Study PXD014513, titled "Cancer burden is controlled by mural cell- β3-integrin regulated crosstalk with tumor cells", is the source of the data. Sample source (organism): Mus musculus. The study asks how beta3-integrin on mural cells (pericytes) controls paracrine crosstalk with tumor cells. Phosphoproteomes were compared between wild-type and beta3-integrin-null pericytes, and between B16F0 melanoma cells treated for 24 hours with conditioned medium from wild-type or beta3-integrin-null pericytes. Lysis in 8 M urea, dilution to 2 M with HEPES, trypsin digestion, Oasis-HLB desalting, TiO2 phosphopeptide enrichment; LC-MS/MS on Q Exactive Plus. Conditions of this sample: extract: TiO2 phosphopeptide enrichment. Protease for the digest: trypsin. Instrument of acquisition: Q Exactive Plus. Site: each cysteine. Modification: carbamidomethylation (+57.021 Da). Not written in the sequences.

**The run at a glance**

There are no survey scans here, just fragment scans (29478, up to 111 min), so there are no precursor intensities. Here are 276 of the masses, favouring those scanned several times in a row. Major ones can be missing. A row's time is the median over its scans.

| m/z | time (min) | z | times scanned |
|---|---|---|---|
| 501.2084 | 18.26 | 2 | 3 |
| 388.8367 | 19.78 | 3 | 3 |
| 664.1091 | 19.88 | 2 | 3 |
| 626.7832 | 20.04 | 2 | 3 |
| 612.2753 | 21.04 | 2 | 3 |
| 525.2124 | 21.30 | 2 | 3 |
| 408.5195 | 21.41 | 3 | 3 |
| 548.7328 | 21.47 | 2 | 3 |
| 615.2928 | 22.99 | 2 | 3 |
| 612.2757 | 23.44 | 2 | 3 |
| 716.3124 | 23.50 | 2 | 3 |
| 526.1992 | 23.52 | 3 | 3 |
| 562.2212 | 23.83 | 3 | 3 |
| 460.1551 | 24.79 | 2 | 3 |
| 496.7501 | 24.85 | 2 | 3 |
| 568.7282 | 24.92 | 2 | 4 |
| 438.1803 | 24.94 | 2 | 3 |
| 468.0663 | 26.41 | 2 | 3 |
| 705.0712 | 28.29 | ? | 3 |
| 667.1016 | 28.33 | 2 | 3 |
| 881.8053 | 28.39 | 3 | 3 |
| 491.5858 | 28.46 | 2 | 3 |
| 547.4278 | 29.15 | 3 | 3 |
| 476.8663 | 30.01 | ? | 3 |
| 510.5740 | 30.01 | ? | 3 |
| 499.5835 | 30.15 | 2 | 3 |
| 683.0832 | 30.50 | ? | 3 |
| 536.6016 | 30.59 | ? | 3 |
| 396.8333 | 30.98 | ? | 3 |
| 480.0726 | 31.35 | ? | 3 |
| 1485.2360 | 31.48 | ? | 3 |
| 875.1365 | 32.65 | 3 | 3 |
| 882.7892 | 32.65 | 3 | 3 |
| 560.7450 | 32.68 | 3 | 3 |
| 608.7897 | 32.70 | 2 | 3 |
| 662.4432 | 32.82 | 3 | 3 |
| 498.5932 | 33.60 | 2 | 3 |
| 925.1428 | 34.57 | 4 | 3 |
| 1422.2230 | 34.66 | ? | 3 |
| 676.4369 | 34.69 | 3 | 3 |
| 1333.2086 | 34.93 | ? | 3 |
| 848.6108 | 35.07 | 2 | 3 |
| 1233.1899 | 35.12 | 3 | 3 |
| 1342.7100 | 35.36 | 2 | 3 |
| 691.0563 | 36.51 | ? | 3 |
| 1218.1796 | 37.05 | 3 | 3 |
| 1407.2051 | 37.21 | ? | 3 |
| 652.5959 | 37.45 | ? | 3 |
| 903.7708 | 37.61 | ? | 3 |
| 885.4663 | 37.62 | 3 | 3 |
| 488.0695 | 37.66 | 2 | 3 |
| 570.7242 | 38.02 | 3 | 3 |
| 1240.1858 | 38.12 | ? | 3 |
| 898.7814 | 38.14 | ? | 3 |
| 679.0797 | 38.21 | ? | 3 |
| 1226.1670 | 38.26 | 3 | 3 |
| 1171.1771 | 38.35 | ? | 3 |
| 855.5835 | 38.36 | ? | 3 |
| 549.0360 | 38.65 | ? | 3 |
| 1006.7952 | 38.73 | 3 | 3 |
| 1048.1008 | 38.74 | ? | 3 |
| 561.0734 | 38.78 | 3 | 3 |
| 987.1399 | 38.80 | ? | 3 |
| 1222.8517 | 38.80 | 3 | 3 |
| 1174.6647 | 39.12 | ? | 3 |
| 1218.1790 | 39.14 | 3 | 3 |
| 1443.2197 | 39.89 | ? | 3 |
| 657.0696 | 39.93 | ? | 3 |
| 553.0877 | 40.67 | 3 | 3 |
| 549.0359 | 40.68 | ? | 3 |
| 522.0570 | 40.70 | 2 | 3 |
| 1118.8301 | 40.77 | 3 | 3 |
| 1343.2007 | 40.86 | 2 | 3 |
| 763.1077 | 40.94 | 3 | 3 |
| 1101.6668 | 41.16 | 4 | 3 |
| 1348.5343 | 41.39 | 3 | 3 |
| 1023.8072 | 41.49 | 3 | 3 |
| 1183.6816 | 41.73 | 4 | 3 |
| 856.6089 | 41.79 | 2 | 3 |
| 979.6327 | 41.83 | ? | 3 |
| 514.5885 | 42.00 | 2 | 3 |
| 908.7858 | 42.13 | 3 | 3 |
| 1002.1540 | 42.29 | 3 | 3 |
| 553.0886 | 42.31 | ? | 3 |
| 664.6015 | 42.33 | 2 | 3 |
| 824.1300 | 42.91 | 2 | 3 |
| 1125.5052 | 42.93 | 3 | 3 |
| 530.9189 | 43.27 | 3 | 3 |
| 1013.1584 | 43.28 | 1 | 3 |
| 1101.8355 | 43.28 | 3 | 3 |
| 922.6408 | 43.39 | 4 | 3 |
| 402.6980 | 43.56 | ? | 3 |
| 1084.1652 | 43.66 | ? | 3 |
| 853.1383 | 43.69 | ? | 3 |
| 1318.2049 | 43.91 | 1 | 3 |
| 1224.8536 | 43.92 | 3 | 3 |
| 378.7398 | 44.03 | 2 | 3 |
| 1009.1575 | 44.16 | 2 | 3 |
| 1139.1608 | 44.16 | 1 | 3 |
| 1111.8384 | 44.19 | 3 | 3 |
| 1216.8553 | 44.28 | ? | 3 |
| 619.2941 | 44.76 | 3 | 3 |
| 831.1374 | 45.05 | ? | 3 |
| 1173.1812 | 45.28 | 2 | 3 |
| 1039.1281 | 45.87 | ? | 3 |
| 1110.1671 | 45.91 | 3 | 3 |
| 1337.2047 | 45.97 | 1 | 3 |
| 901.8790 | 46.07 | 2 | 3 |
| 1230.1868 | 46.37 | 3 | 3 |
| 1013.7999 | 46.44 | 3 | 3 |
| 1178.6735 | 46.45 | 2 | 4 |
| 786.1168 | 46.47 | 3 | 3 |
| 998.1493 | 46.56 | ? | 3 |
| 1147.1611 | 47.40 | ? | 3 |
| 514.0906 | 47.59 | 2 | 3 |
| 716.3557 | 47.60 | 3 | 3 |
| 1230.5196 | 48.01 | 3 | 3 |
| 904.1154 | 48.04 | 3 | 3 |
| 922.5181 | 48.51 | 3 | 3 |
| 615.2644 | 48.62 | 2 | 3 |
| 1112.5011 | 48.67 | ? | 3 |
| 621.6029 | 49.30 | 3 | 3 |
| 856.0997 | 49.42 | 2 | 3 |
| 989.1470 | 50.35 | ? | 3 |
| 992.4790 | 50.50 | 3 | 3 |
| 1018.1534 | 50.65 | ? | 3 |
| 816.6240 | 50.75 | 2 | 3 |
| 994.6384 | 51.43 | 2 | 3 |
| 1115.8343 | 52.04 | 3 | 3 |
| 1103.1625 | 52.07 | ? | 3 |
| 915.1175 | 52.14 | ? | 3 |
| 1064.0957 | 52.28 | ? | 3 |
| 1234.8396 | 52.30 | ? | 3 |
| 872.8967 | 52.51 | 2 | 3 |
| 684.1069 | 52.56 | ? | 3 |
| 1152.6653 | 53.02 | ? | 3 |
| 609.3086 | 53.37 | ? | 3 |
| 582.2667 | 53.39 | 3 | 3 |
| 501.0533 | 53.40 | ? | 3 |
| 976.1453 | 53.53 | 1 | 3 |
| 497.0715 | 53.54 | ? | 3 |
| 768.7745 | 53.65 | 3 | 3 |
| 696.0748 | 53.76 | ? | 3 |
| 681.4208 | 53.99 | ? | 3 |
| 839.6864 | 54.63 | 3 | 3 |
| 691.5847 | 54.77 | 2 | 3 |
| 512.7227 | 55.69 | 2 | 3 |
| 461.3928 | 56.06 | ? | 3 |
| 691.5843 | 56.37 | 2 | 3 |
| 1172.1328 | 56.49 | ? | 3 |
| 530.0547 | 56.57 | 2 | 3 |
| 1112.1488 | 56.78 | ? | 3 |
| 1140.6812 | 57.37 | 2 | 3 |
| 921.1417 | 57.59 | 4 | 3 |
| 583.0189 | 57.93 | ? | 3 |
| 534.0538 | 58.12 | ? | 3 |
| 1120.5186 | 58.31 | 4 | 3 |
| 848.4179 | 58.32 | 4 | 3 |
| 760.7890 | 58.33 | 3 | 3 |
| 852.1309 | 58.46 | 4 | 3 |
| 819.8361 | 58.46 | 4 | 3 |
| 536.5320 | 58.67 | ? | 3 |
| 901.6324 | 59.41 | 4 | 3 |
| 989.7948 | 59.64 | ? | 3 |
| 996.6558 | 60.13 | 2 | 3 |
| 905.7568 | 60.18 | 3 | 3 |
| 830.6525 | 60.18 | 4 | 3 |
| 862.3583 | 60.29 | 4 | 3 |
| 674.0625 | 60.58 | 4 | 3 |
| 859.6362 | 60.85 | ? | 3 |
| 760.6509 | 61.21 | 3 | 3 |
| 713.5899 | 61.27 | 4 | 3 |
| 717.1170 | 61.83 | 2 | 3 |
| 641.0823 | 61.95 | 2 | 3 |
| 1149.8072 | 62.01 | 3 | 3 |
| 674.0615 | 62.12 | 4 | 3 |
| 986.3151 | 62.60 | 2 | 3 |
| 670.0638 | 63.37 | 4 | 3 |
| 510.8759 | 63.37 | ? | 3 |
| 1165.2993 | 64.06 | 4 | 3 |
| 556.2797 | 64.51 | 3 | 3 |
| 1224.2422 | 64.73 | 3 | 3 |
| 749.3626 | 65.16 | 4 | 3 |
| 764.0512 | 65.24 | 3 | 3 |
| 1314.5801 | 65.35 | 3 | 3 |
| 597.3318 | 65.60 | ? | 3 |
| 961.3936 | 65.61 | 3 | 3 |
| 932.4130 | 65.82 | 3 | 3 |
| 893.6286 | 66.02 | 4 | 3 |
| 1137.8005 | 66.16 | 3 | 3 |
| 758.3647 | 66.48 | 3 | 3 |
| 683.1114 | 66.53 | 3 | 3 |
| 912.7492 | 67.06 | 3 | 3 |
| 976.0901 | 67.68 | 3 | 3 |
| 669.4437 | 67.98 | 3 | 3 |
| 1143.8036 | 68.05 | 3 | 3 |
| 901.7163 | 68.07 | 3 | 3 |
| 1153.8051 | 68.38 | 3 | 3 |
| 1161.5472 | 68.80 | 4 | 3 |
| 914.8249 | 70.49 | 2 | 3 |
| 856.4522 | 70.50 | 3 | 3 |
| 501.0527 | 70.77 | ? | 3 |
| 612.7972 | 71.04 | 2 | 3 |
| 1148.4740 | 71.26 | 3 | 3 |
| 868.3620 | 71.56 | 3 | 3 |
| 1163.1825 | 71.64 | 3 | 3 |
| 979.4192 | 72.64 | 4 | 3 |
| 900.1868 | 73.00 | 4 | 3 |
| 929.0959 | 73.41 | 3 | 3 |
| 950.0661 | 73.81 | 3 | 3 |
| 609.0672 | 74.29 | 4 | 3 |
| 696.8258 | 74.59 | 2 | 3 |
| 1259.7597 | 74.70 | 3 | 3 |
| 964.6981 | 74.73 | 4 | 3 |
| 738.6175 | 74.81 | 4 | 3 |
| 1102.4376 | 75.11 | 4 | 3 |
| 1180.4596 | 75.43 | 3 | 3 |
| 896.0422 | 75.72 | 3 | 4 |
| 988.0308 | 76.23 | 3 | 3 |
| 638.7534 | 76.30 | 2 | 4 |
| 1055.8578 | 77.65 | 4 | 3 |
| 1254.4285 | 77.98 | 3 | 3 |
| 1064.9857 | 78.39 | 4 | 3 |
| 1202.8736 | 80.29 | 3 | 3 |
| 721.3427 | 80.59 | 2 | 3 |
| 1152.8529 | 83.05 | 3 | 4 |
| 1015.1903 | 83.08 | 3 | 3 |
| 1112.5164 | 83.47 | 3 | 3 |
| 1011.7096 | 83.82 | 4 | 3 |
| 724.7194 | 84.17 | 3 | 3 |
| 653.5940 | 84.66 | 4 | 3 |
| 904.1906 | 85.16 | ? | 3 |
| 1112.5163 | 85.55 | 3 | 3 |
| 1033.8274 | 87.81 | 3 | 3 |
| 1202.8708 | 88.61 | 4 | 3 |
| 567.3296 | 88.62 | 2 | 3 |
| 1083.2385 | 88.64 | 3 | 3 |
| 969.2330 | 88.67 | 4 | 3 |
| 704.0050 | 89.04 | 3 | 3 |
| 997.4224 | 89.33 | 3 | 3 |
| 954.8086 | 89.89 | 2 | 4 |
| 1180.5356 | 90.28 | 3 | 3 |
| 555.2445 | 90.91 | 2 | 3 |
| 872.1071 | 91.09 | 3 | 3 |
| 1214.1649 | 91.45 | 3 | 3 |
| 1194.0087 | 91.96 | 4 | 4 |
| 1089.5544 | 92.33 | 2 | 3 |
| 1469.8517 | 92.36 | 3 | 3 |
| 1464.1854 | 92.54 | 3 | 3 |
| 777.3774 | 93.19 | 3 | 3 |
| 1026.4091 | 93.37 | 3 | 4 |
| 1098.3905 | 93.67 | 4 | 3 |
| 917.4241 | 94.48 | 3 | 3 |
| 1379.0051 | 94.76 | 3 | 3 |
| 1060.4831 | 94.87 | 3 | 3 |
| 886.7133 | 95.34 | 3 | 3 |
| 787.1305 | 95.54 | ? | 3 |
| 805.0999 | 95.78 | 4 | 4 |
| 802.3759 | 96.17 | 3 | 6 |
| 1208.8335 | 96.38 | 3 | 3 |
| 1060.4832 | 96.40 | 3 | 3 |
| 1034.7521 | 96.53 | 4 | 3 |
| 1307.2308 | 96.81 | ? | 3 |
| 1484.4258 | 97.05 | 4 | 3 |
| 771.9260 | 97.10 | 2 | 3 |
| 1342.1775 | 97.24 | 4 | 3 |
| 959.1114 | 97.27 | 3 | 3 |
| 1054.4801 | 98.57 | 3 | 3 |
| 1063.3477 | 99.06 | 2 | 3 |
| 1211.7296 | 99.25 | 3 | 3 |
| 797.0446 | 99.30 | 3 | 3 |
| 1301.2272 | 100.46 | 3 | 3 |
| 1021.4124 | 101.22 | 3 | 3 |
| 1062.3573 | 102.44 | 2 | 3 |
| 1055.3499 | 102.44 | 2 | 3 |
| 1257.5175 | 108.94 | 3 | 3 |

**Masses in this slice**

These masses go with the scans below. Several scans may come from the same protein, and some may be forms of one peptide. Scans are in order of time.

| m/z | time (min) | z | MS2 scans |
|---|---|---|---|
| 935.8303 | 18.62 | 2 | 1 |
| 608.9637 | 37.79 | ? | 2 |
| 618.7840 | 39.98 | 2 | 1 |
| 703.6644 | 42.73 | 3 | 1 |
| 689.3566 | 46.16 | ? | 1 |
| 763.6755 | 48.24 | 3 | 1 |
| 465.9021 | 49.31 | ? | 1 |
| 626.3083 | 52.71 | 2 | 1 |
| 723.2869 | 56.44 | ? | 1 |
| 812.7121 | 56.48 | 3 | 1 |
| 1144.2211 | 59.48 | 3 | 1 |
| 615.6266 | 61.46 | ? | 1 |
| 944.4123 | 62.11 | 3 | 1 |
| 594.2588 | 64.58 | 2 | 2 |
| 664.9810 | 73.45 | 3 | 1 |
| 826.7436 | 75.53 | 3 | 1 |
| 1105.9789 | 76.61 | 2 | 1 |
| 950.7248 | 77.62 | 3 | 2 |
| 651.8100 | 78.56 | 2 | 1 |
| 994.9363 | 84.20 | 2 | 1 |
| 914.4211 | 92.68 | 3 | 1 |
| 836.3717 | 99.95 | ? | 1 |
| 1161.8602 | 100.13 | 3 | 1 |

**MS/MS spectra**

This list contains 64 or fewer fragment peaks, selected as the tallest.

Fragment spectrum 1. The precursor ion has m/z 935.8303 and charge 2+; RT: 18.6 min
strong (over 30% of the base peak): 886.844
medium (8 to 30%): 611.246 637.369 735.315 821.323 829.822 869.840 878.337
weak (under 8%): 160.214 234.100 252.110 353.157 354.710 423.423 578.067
Fragment matches: 735.315: y6, 252.110: b3, 353.157: b4, 611.246: b6, 829.822: y14-98(2+), 234.100: b3-18, 886.844: precursor-98(2+)
First choice: GGHTEENDS[Phospho]EGNQCEK 85%
Protein: Zinc finger protein 869 (Zfp869, Q9DC47)

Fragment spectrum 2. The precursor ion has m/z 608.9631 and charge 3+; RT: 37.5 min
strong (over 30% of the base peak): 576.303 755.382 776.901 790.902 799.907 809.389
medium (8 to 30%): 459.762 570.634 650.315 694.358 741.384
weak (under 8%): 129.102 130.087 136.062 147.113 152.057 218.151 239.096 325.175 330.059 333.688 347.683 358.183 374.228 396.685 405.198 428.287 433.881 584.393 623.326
Fragment matches: 147.113: y1, 218.151: y2, 428.287: y4, 584.393: y5, 374.228: y6(2+), 459.762: y8(2+), 358.183: b3, 129.102: y1-18, 130.087: y1-17, 623.326: b6-98, 694.358: b7-98, 347.683: b7-98(2+), 809.389: b8-98, 405.198: b8-98(2+), 650.315: b12-98(2+), 755.382: b14-98(2+), 790.902: b15-98(2+), 576.303: precursor-98(3+)
First choice: SNRPVS[Phospho]ADGNYRPLAK 90%; else S[Phospho]NRPVSADGNYRPLAK 5%
Too few site-determining ions to place the modification firmly.
Protein: Pericentriolar material 1 protein (Pcm1, Q9R0L6)

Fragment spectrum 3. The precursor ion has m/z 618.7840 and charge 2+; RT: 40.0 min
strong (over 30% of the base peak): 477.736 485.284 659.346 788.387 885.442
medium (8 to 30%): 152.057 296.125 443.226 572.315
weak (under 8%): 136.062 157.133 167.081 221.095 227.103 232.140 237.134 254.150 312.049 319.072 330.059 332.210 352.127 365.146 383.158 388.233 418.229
Fragment matches: 232.140: y2, 388.233: y4, 485.284: y5, 572.315: y6, 659.346: y7, 788.387: y8, 885.442: y9, 443.226: y9(2+), 352.127: b3, 477.736: y10-98(2+), 254.150: b3-98, 157.133: a2, 227.103: internal PE
First choice: AIS[Phospho]PESSPGVGR 99%
Protein: Pericentriolar material 1 protein (Pcm1, Q9R0L6)

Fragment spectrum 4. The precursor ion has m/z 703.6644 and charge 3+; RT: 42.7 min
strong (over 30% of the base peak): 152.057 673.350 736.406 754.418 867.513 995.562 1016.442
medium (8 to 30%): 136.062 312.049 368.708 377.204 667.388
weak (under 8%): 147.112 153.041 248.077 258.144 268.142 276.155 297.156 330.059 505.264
Fragment matches: 147.112: y1, 276.155: y2, 377.204: y3, 505.264: y4, 673.350: y6, 667.388: b6, 754.418: b7, 995.562: b9, 258.144: y2-18, 1016.442: y9-98, 268.142: b2-17, 736.406: b7-18, 368.708: b7-18(2+), 297.156: internal PAQ
First choice: QRPLTASLQCNS[Phospho]PAQTEK 98%
Protein: CGG triplet repeat-binding protein 1 (Cggbp1, Q8BHG9)

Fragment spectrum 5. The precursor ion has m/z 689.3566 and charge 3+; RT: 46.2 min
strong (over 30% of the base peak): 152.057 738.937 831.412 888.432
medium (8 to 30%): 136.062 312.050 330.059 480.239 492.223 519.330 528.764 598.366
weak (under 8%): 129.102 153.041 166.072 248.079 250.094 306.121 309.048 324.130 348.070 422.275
Fragment matches: 598.366: y5, 480.239: y8(2+), 528.764: y9(2+), 324.130: b3, 492.223: b5, 738.937: y14-98(2+), 306.121: b3-18, 422.275: internal PPVK, 519.330: internal PPPVK
First choice: EGHPAPPPVKPPPS[Phospho]PVNIR 90%
Protein: WAS/WASL-interacting protein family member 2 (Wipf2, Q6PEV3)

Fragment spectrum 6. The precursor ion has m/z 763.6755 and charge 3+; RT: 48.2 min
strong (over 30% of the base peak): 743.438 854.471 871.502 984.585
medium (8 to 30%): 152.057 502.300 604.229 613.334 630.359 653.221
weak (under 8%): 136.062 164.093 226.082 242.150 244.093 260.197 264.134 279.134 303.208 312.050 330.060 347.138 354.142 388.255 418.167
Fragment matches: 260.197: y2, 388.255: y3, 502.300: y4, 630.359: y5, 743.438: y6, 871.502: y7, 984.585: y8, 653.221: b11(2+), 613.334: y5-17, 854.471: y7-17, 418.167: b8-98(2+), 604.229: b11-98(2+), 226.082: internal NE-18, 242.150: internal IQ, 244.093: internal NE
First choice: AAHQES[Phospho]DNENEIQIQNQLK 90%
Protein: Zinc finger MYM-type protein 4 (Zmym4, A2A791)

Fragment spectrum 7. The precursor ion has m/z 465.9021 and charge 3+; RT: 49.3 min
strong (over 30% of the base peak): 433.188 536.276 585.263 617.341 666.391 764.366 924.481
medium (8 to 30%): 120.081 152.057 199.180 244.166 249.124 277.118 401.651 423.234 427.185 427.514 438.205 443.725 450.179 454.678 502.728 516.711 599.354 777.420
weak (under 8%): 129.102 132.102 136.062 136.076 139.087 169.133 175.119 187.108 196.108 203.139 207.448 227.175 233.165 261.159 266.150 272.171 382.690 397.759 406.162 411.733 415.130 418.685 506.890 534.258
Fragment matches: 244.166: y2, 764.366: y6, 382.690: y6(2+), 585.263: y9(2+), 227.175: b2, 129.102: y1-18, 666.391: y6-98, 438.205: y7-18(2+), 924.481: y8-98, 502.728: y8-18(2+), 536.276: y9-98(2+), 199.180: a2, 233.165: internal IF-28, 249.124: internal FE-28, 261.159: internal IF, 277.118: internal FE, 406.162: internal FEE, 120.081: immonium F
First choice: LIFEEPKQS[Phospho]PK 90%
Protein: E3 ubiquitin-protein ligase TRIM56 (Trim56, Q80VI1)

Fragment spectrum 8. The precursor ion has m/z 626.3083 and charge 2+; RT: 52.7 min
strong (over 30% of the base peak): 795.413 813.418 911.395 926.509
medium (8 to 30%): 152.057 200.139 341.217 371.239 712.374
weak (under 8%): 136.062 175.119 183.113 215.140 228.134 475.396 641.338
Fragment matches: 175.119: y1, 371.239: y3, 911.395: y8, 228.134: b2, 341.217: b3, 641.338: y6-98, 712.374: y7-98, 813.418: y8-98, 926.509: y9-98, 200.139: a2, 215.140: internal LT
First choice: NLLTANSS[Phospho]PVR 75%; else NLLTANS[Phospho]SPVR 20%
Too few site-determining ions to place the modification firmly.
Protein: U3 small nucleolar RNA-associated protein 14 homolog B (Utp14b, Q6EJB6)

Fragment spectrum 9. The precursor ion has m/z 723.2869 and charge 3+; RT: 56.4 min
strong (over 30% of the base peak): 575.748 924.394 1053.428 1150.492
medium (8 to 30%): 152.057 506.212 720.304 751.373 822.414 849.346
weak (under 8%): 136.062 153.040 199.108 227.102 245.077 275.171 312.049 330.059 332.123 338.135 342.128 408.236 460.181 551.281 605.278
Fragment matches: 275.171: y2, 551.281: y4, 924.394: y7, 1053.428: y8, 1150.492: y9, 575.748: y9(2+), 506.212: b4-98, 605.278: b5-98, 720.304: b6-98, 849.346: b7-98, 199.108: internal PE-28, 227.102: internal PE, 245.077: internal DE, 342.128: internal PED
First choice: RS[Phospho]S[Phospho]LVDEAPEDEEFEQK 99%
Protein: Pericentriolar material 1 protein (Pcm1, Q9R0L6)

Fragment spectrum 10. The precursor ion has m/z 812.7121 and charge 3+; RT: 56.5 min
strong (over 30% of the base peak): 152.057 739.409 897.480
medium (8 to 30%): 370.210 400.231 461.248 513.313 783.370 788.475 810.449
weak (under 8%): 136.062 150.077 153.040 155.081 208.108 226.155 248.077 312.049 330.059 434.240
Fragment matches: 400.231: y3, 513.313: y4, 739.409: y6, 370.210: y6(2+), 810.449: y7, 897.480: y8, 208.108: b2-18, 461.248: b5-18, 155.081: internal PG
First choice: QPPGVPNGPSS[Phospho]PTNESAPELPQR 45%; else QPPGVPNGPS[Phospho]SPTNESAPELPQR 10%; else QPPGVPNGPSSPT[Phospho]NESAPELPQR 5%
Too few site-determining ions to place the modification firmly.
Protein: WAS/WASL-interacting protein family member 2 (Wipf2, Q6PEV3), if the peptide is right

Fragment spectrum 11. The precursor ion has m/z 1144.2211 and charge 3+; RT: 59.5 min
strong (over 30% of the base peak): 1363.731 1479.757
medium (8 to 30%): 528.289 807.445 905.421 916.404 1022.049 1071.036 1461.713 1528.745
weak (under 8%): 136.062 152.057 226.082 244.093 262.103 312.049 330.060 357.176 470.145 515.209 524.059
Fragment matches: 528.289: y5, 905.421: y8, 1461.713: y14, 1071.036: y21(2+), 1528.745: y31(2+), 262.103: b3, 807.445: y8-98, 1363.731: y14-98, 1022.049: y21-98(2+), 1479.757: y31-98(2+), 244.093: b3-18, 357.176: b4-18, 515.209: internal PSASGD
First choice: SSSLPSASGDSSNLPNAPATKPSIASTPLS[Phospho]PQAGR 60%
Protein: Sickle tail protein (Skt, A2AQ25), if the peptide is right

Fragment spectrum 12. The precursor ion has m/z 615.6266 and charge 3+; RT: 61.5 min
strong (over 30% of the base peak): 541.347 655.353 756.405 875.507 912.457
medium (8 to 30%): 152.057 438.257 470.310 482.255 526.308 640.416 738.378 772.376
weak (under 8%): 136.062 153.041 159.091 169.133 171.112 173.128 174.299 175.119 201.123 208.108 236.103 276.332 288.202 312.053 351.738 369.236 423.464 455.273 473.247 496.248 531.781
Fragment matches: 175.119: y1, 288.202: y2, 738.378: y6, 455.273: b4, 526.308: b5, 655.353: b6, 756.405: b7, 470.310: y4-98, 541.347: y5-98, 640.416: y6-98, 369.236: y7-98(2+), 496.248: y9-98(2+), 912.457: b9-98, 171.112: internal GL
First choice: RQGLAETSS[Phospho]PVAIS[Phospho]LR 75%; else RQGLAETS[Phospho]SPVAIS[Phospho]LR 20%
Too few site-determining ions to place the modification firmly.
Protein: Pericentriolar material 1 protein (Pcm1, Q9R0L6)

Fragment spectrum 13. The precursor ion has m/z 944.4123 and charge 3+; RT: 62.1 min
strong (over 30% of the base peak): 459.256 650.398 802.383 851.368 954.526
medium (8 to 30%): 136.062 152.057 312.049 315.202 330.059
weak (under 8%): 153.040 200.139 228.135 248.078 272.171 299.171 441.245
Fragment matches: nothing assigned
First choice: unassigned

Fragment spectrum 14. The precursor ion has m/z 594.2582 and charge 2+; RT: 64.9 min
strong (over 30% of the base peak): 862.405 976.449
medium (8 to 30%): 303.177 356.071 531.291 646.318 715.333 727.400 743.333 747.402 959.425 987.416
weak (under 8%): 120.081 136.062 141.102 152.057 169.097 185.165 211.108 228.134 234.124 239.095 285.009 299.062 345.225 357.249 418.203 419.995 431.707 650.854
Fragment matches: 303.177: y2, 418.203: y3, 531.291: y4, 646.318: y5, 228.134: b2, 715.333: y6-98, 862.405: y7-98, 431.707: y7-98(2+), 976.449: y8-98, 211.108: b2-17, 120.081: immonium F
First choice: INFS[Phospho]DLDQR 99%
Protein: Pericentriolar material 1 protein (Pcm1, Q9R0L6)

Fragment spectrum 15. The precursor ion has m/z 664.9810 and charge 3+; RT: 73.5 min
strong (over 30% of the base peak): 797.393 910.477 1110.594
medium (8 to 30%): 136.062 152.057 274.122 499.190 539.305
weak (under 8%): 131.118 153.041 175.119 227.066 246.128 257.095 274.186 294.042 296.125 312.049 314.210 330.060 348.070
Fragment matches: 175.119: y1, 274.186: y2, 539.305: y4, 797.393: y6, 910.477: y7, 1110.594: y9, 274.122: b2, 246.128: a2, 314.210: internal SII
First choice: LCLS[Phospho]PTMSIIEEHQVR 90%
Protein: Microcephalin (Mcph1, Q7TT79)

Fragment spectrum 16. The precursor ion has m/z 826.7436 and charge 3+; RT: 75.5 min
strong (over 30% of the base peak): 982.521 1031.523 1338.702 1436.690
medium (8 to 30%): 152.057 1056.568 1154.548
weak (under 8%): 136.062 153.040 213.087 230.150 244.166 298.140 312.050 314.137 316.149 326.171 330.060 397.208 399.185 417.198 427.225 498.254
Fragment matches: 244.166: y2, 1154.548: y10, 1436.690: y13, 1031.523: y19(2+), 316.149: b3, 417.198: b4, 1056.568: y10-98, 1338.702: y13-98, 982.521: y19-98(2+), 298.140: b3-18, 399.185: b4-18, 213.087: internal PD, 230.150: internal TK, 314.137: internal TPD, 326.171: internal PDI, 397.208: internal PDIA, 498.254: internal PDIAT
First choice: DSITPDIATKPGQPLFLDSAS[Phospho]PK 45%; else DSITPDIATKPGQPLFLDS[Phospho]ASPK 10%
Too few site-determining ions to place the modification firmly.
Protein: Zinc finger protein 800 (Znf800, Q0VEE6), if the peptide is right

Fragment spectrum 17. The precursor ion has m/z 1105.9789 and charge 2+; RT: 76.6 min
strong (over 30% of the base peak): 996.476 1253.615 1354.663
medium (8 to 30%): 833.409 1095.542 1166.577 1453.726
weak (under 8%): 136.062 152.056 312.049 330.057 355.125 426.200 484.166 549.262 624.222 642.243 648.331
Fragment matches: 549.262: y5, 648.331: y6, 833.409: y8, 996.476: y9, 1095.542: y10, 1166.577: y11, 1253.615: y12, 1354.663: y13, 1453.726: y14
First choice: ESAS[Phospho]SSEVTSAVYNAVSEGTR 25%; else ESASS[Phospho]SEVTSAVYNAVSEGTR 25%; else ES[Phospho]ASSSEVTSAVYNAVSEGTR 25%; else ESASSS[Phospho]EVTSAVYNAVSEGTR 10%
Too few site-determining ions to place the modification firmly.
Protein: Zinc transporter ZIP6 (Slc39a6, Q8C145)

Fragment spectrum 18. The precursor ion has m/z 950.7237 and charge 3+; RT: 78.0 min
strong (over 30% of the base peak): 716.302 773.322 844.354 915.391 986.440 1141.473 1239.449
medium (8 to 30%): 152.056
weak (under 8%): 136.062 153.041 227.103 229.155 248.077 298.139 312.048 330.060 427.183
Fragment matches: nothing assigned
First choice: no confident match

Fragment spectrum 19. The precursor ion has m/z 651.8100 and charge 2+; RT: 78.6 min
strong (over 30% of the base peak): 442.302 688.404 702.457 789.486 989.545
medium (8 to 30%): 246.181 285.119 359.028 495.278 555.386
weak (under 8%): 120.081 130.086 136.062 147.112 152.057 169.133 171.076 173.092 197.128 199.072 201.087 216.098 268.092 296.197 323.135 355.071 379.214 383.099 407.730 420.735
Fragment matches: 147.112: y1, 246.181: y2, 442.302: y4, 555.386: y5, 702.457: y6, 789.486: y7, 216.098: b2, 383.099: b3, 130.086: y1-17, 989.545: y9-98, 495.278: y9-98(2+), 199.072: b2-17, 285.119: b3-98, 169.133: internal PV-28, 197.128: internal PV, 296.197: internal PVV, 120.081: immonium F
First choice: TNS[Phospho]MSFLPVVK 99%
Protein: Nesprin-2 (Syne2, Q6ZWQ0)

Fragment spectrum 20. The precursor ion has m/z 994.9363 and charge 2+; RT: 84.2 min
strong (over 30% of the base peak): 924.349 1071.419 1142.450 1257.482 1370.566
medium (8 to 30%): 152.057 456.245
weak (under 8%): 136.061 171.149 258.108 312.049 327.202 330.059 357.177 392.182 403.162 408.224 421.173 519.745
Fragment matches: 408.224: y3, 924.349: y7, 1071.419: y8, 1142.450: y9, 1257.482: y10, 1370.566: y11, 327.202: b3, 456.245: b4, 171.149: a2, 258.108: internal QE, 357.177: internal VQE, 392.182: internal YID, 403.162: internal QEY-18, 421.173: internal QEY
First choice: VVQEYIDAFSDY[Phospho]ANFK 99%
Protein: Receptor-type tyrosine-protein phosphatase alpha (Ptpra, P18052)

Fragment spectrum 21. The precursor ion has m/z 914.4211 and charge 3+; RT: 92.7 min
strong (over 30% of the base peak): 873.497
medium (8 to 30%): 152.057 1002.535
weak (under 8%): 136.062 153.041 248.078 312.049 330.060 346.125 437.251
Fragment matches: 873.497: y7, 437.251: y7(2+), 1002.535: y8, 346.125: b3
First choice: TEDTLQMDVQS[Phospho]PSNLEPFQNVLR 45%; else TEDTLQMDVQSPS[Phospho]NLEPFQNVLR 10%; else TEDT[Phospho]LQMDVQSPSNLEPFQNVLR 5%
Too few site-determining ions to place the modification firmly.
Protein: Nesprin-2 (Syne2, Q6ZWQ0), if the peptide is right

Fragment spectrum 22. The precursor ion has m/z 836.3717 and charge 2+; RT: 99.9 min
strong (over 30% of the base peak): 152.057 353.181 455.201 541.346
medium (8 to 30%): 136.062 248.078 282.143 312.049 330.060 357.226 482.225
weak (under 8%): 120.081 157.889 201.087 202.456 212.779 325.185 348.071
Fragment matches: 455.201: y3, 282.143: b3, 353.181: b4, 482.225: b5, 357.226: y3-98, 541.346: y5-98, 325.185: a4, 201.087: internal AE
First choice: [Gln->pyro-Glu]-QGLAETSS[Phospho]PVAIS[Phospho]LR 55%; else [Gln->pyro-Glu]-QGLAETS[Phospho]SPVAIS[Phospho]LR 20%; else [Gln->pyro-Glu]-QGLAET[Phospho]SSPVAIS[Phospho]LR 15%
Too few site-determining ions to place the modification firmly.
Protein: Pericentriolar material 1 protein (Pcm1, Q9R0L6)

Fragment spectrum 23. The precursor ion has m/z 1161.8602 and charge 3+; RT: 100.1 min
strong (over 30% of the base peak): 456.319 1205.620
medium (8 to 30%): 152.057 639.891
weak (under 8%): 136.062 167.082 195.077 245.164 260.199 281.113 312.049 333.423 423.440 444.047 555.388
Fragment matches: 260.199: y2, 456.319: y4, 555.388: y5, 1205.620: y10
First choice: LS[Phospho]PPPGDHDYIYNLDESEGVCDLFDVPVLK 40%; else LSPPPGDHDYIYNLDES[Phospho]EGVCDLFDVPVLK 10%
Too few site-determining ions to place the modification firmly.
Protein: Transcription factor E2F4 (E2f4, Q8R0K9), if the peptide is right

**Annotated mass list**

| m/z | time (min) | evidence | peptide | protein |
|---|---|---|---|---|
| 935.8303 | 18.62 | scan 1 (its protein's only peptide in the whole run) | GGHTEENDS[Phospho]EGNQCEK | Zfp869 (rests on one peptide) |
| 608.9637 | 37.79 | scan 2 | SNRPVS[Phospho]ADGNYRPLAK (site uncertain) | Pcm1 |
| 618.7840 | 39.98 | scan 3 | AIS[Phospho]PESSPGVGR | Pcm1 |
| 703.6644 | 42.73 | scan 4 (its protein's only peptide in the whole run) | QRPLTASLQCNS[Phospho]PAQTEK | Cggbp1 (rests on one peptide) |
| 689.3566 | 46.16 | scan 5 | EGHPAPPPVKPPPS[Phospho]PVNIR | Wipf2 |
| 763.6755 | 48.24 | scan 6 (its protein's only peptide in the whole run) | AAHQES[Phospho]DNENEIQIQNQLK | Zmym4 (rests on one peptide) |
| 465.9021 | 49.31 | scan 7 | LIFEEPKQS[Phospho]PK | Trim56 |
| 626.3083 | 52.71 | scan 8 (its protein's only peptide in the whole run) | NLLTANSS[Phospho]PVR (site uncertain) | Utp14b (rests on one peptide) |
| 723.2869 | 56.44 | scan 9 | RS[Phospho]S[Phospho]LVDEAPEDEEFEQK | Pcm1 |
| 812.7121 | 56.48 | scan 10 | QPPGVPNGPSS[Phospho]PTNESAPELPQR (only a guess) | Wipf2, if the peptide is right |
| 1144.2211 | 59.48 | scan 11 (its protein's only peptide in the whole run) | SSSLPSASGDSSNLPNAPATKPSIASTPLS[Phospho]PQAGR (uncertain) | Skt, if the peptide is right (rests on one peptide) |
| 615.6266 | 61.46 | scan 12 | RQGLAETSS[Phospho]PVAIS[Phospho]LR (site uncertain) | Pcm1 |
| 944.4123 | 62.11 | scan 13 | no label | - |
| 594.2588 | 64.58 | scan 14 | INFS[Phospho]DLDQR | Pcm1 |
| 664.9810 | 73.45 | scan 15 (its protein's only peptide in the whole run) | LCLS[Phospho]PTMSIIEEHQVR | Mcph1 (rests on one peptide) |
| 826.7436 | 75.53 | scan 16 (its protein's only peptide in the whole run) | DSITPDIATKPGQPLFLDSAS[Phospho]PK (only a guess) | Znf800, if the peptide is right (rests on one peptide) |
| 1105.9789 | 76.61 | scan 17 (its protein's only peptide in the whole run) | ESAS[Phospho]SSEVTSAVYNAVSEGTR (site uncertain) | Slc39a6 (rests on one peptide) |
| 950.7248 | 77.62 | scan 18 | no label | - |
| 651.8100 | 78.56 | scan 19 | TNS[Phospho]MSFLPVVK | Syne2 |
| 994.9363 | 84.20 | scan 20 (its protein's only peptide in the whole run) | VVQEYIDAFSDY[Phospho]ANFK | Ptpra (rests on one peptide) |
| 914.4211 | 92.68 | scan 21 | TEDTLQMDVQS[Phospho]PSNLEPFQNVLR (only a guess) | Syne2, if the peptide is right |
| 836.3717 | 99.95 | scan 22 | [Gln->pyro-Glu]-QGLAETSS[Phospho]PVAIS[Phospho]LR (site uncertain) | Pcm1 |
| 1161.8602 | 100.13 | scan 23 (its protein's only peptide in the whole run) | LS[Phospho]PPPGDHDYIYNLDESEGVCDLFDVPVLK (only a guess) | E2f4, if the peptide is right (rests on one peptide) |

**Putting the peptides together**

- Scans 2, 3, 9, 12, 14 and 22: 6 peptides of Pericentriolar material 1 protein (Pcm1, Q9R0L6). These scans cover residues 63-74, 107-115, 643-659, 851-866 and 952-967 of its 2025 residues.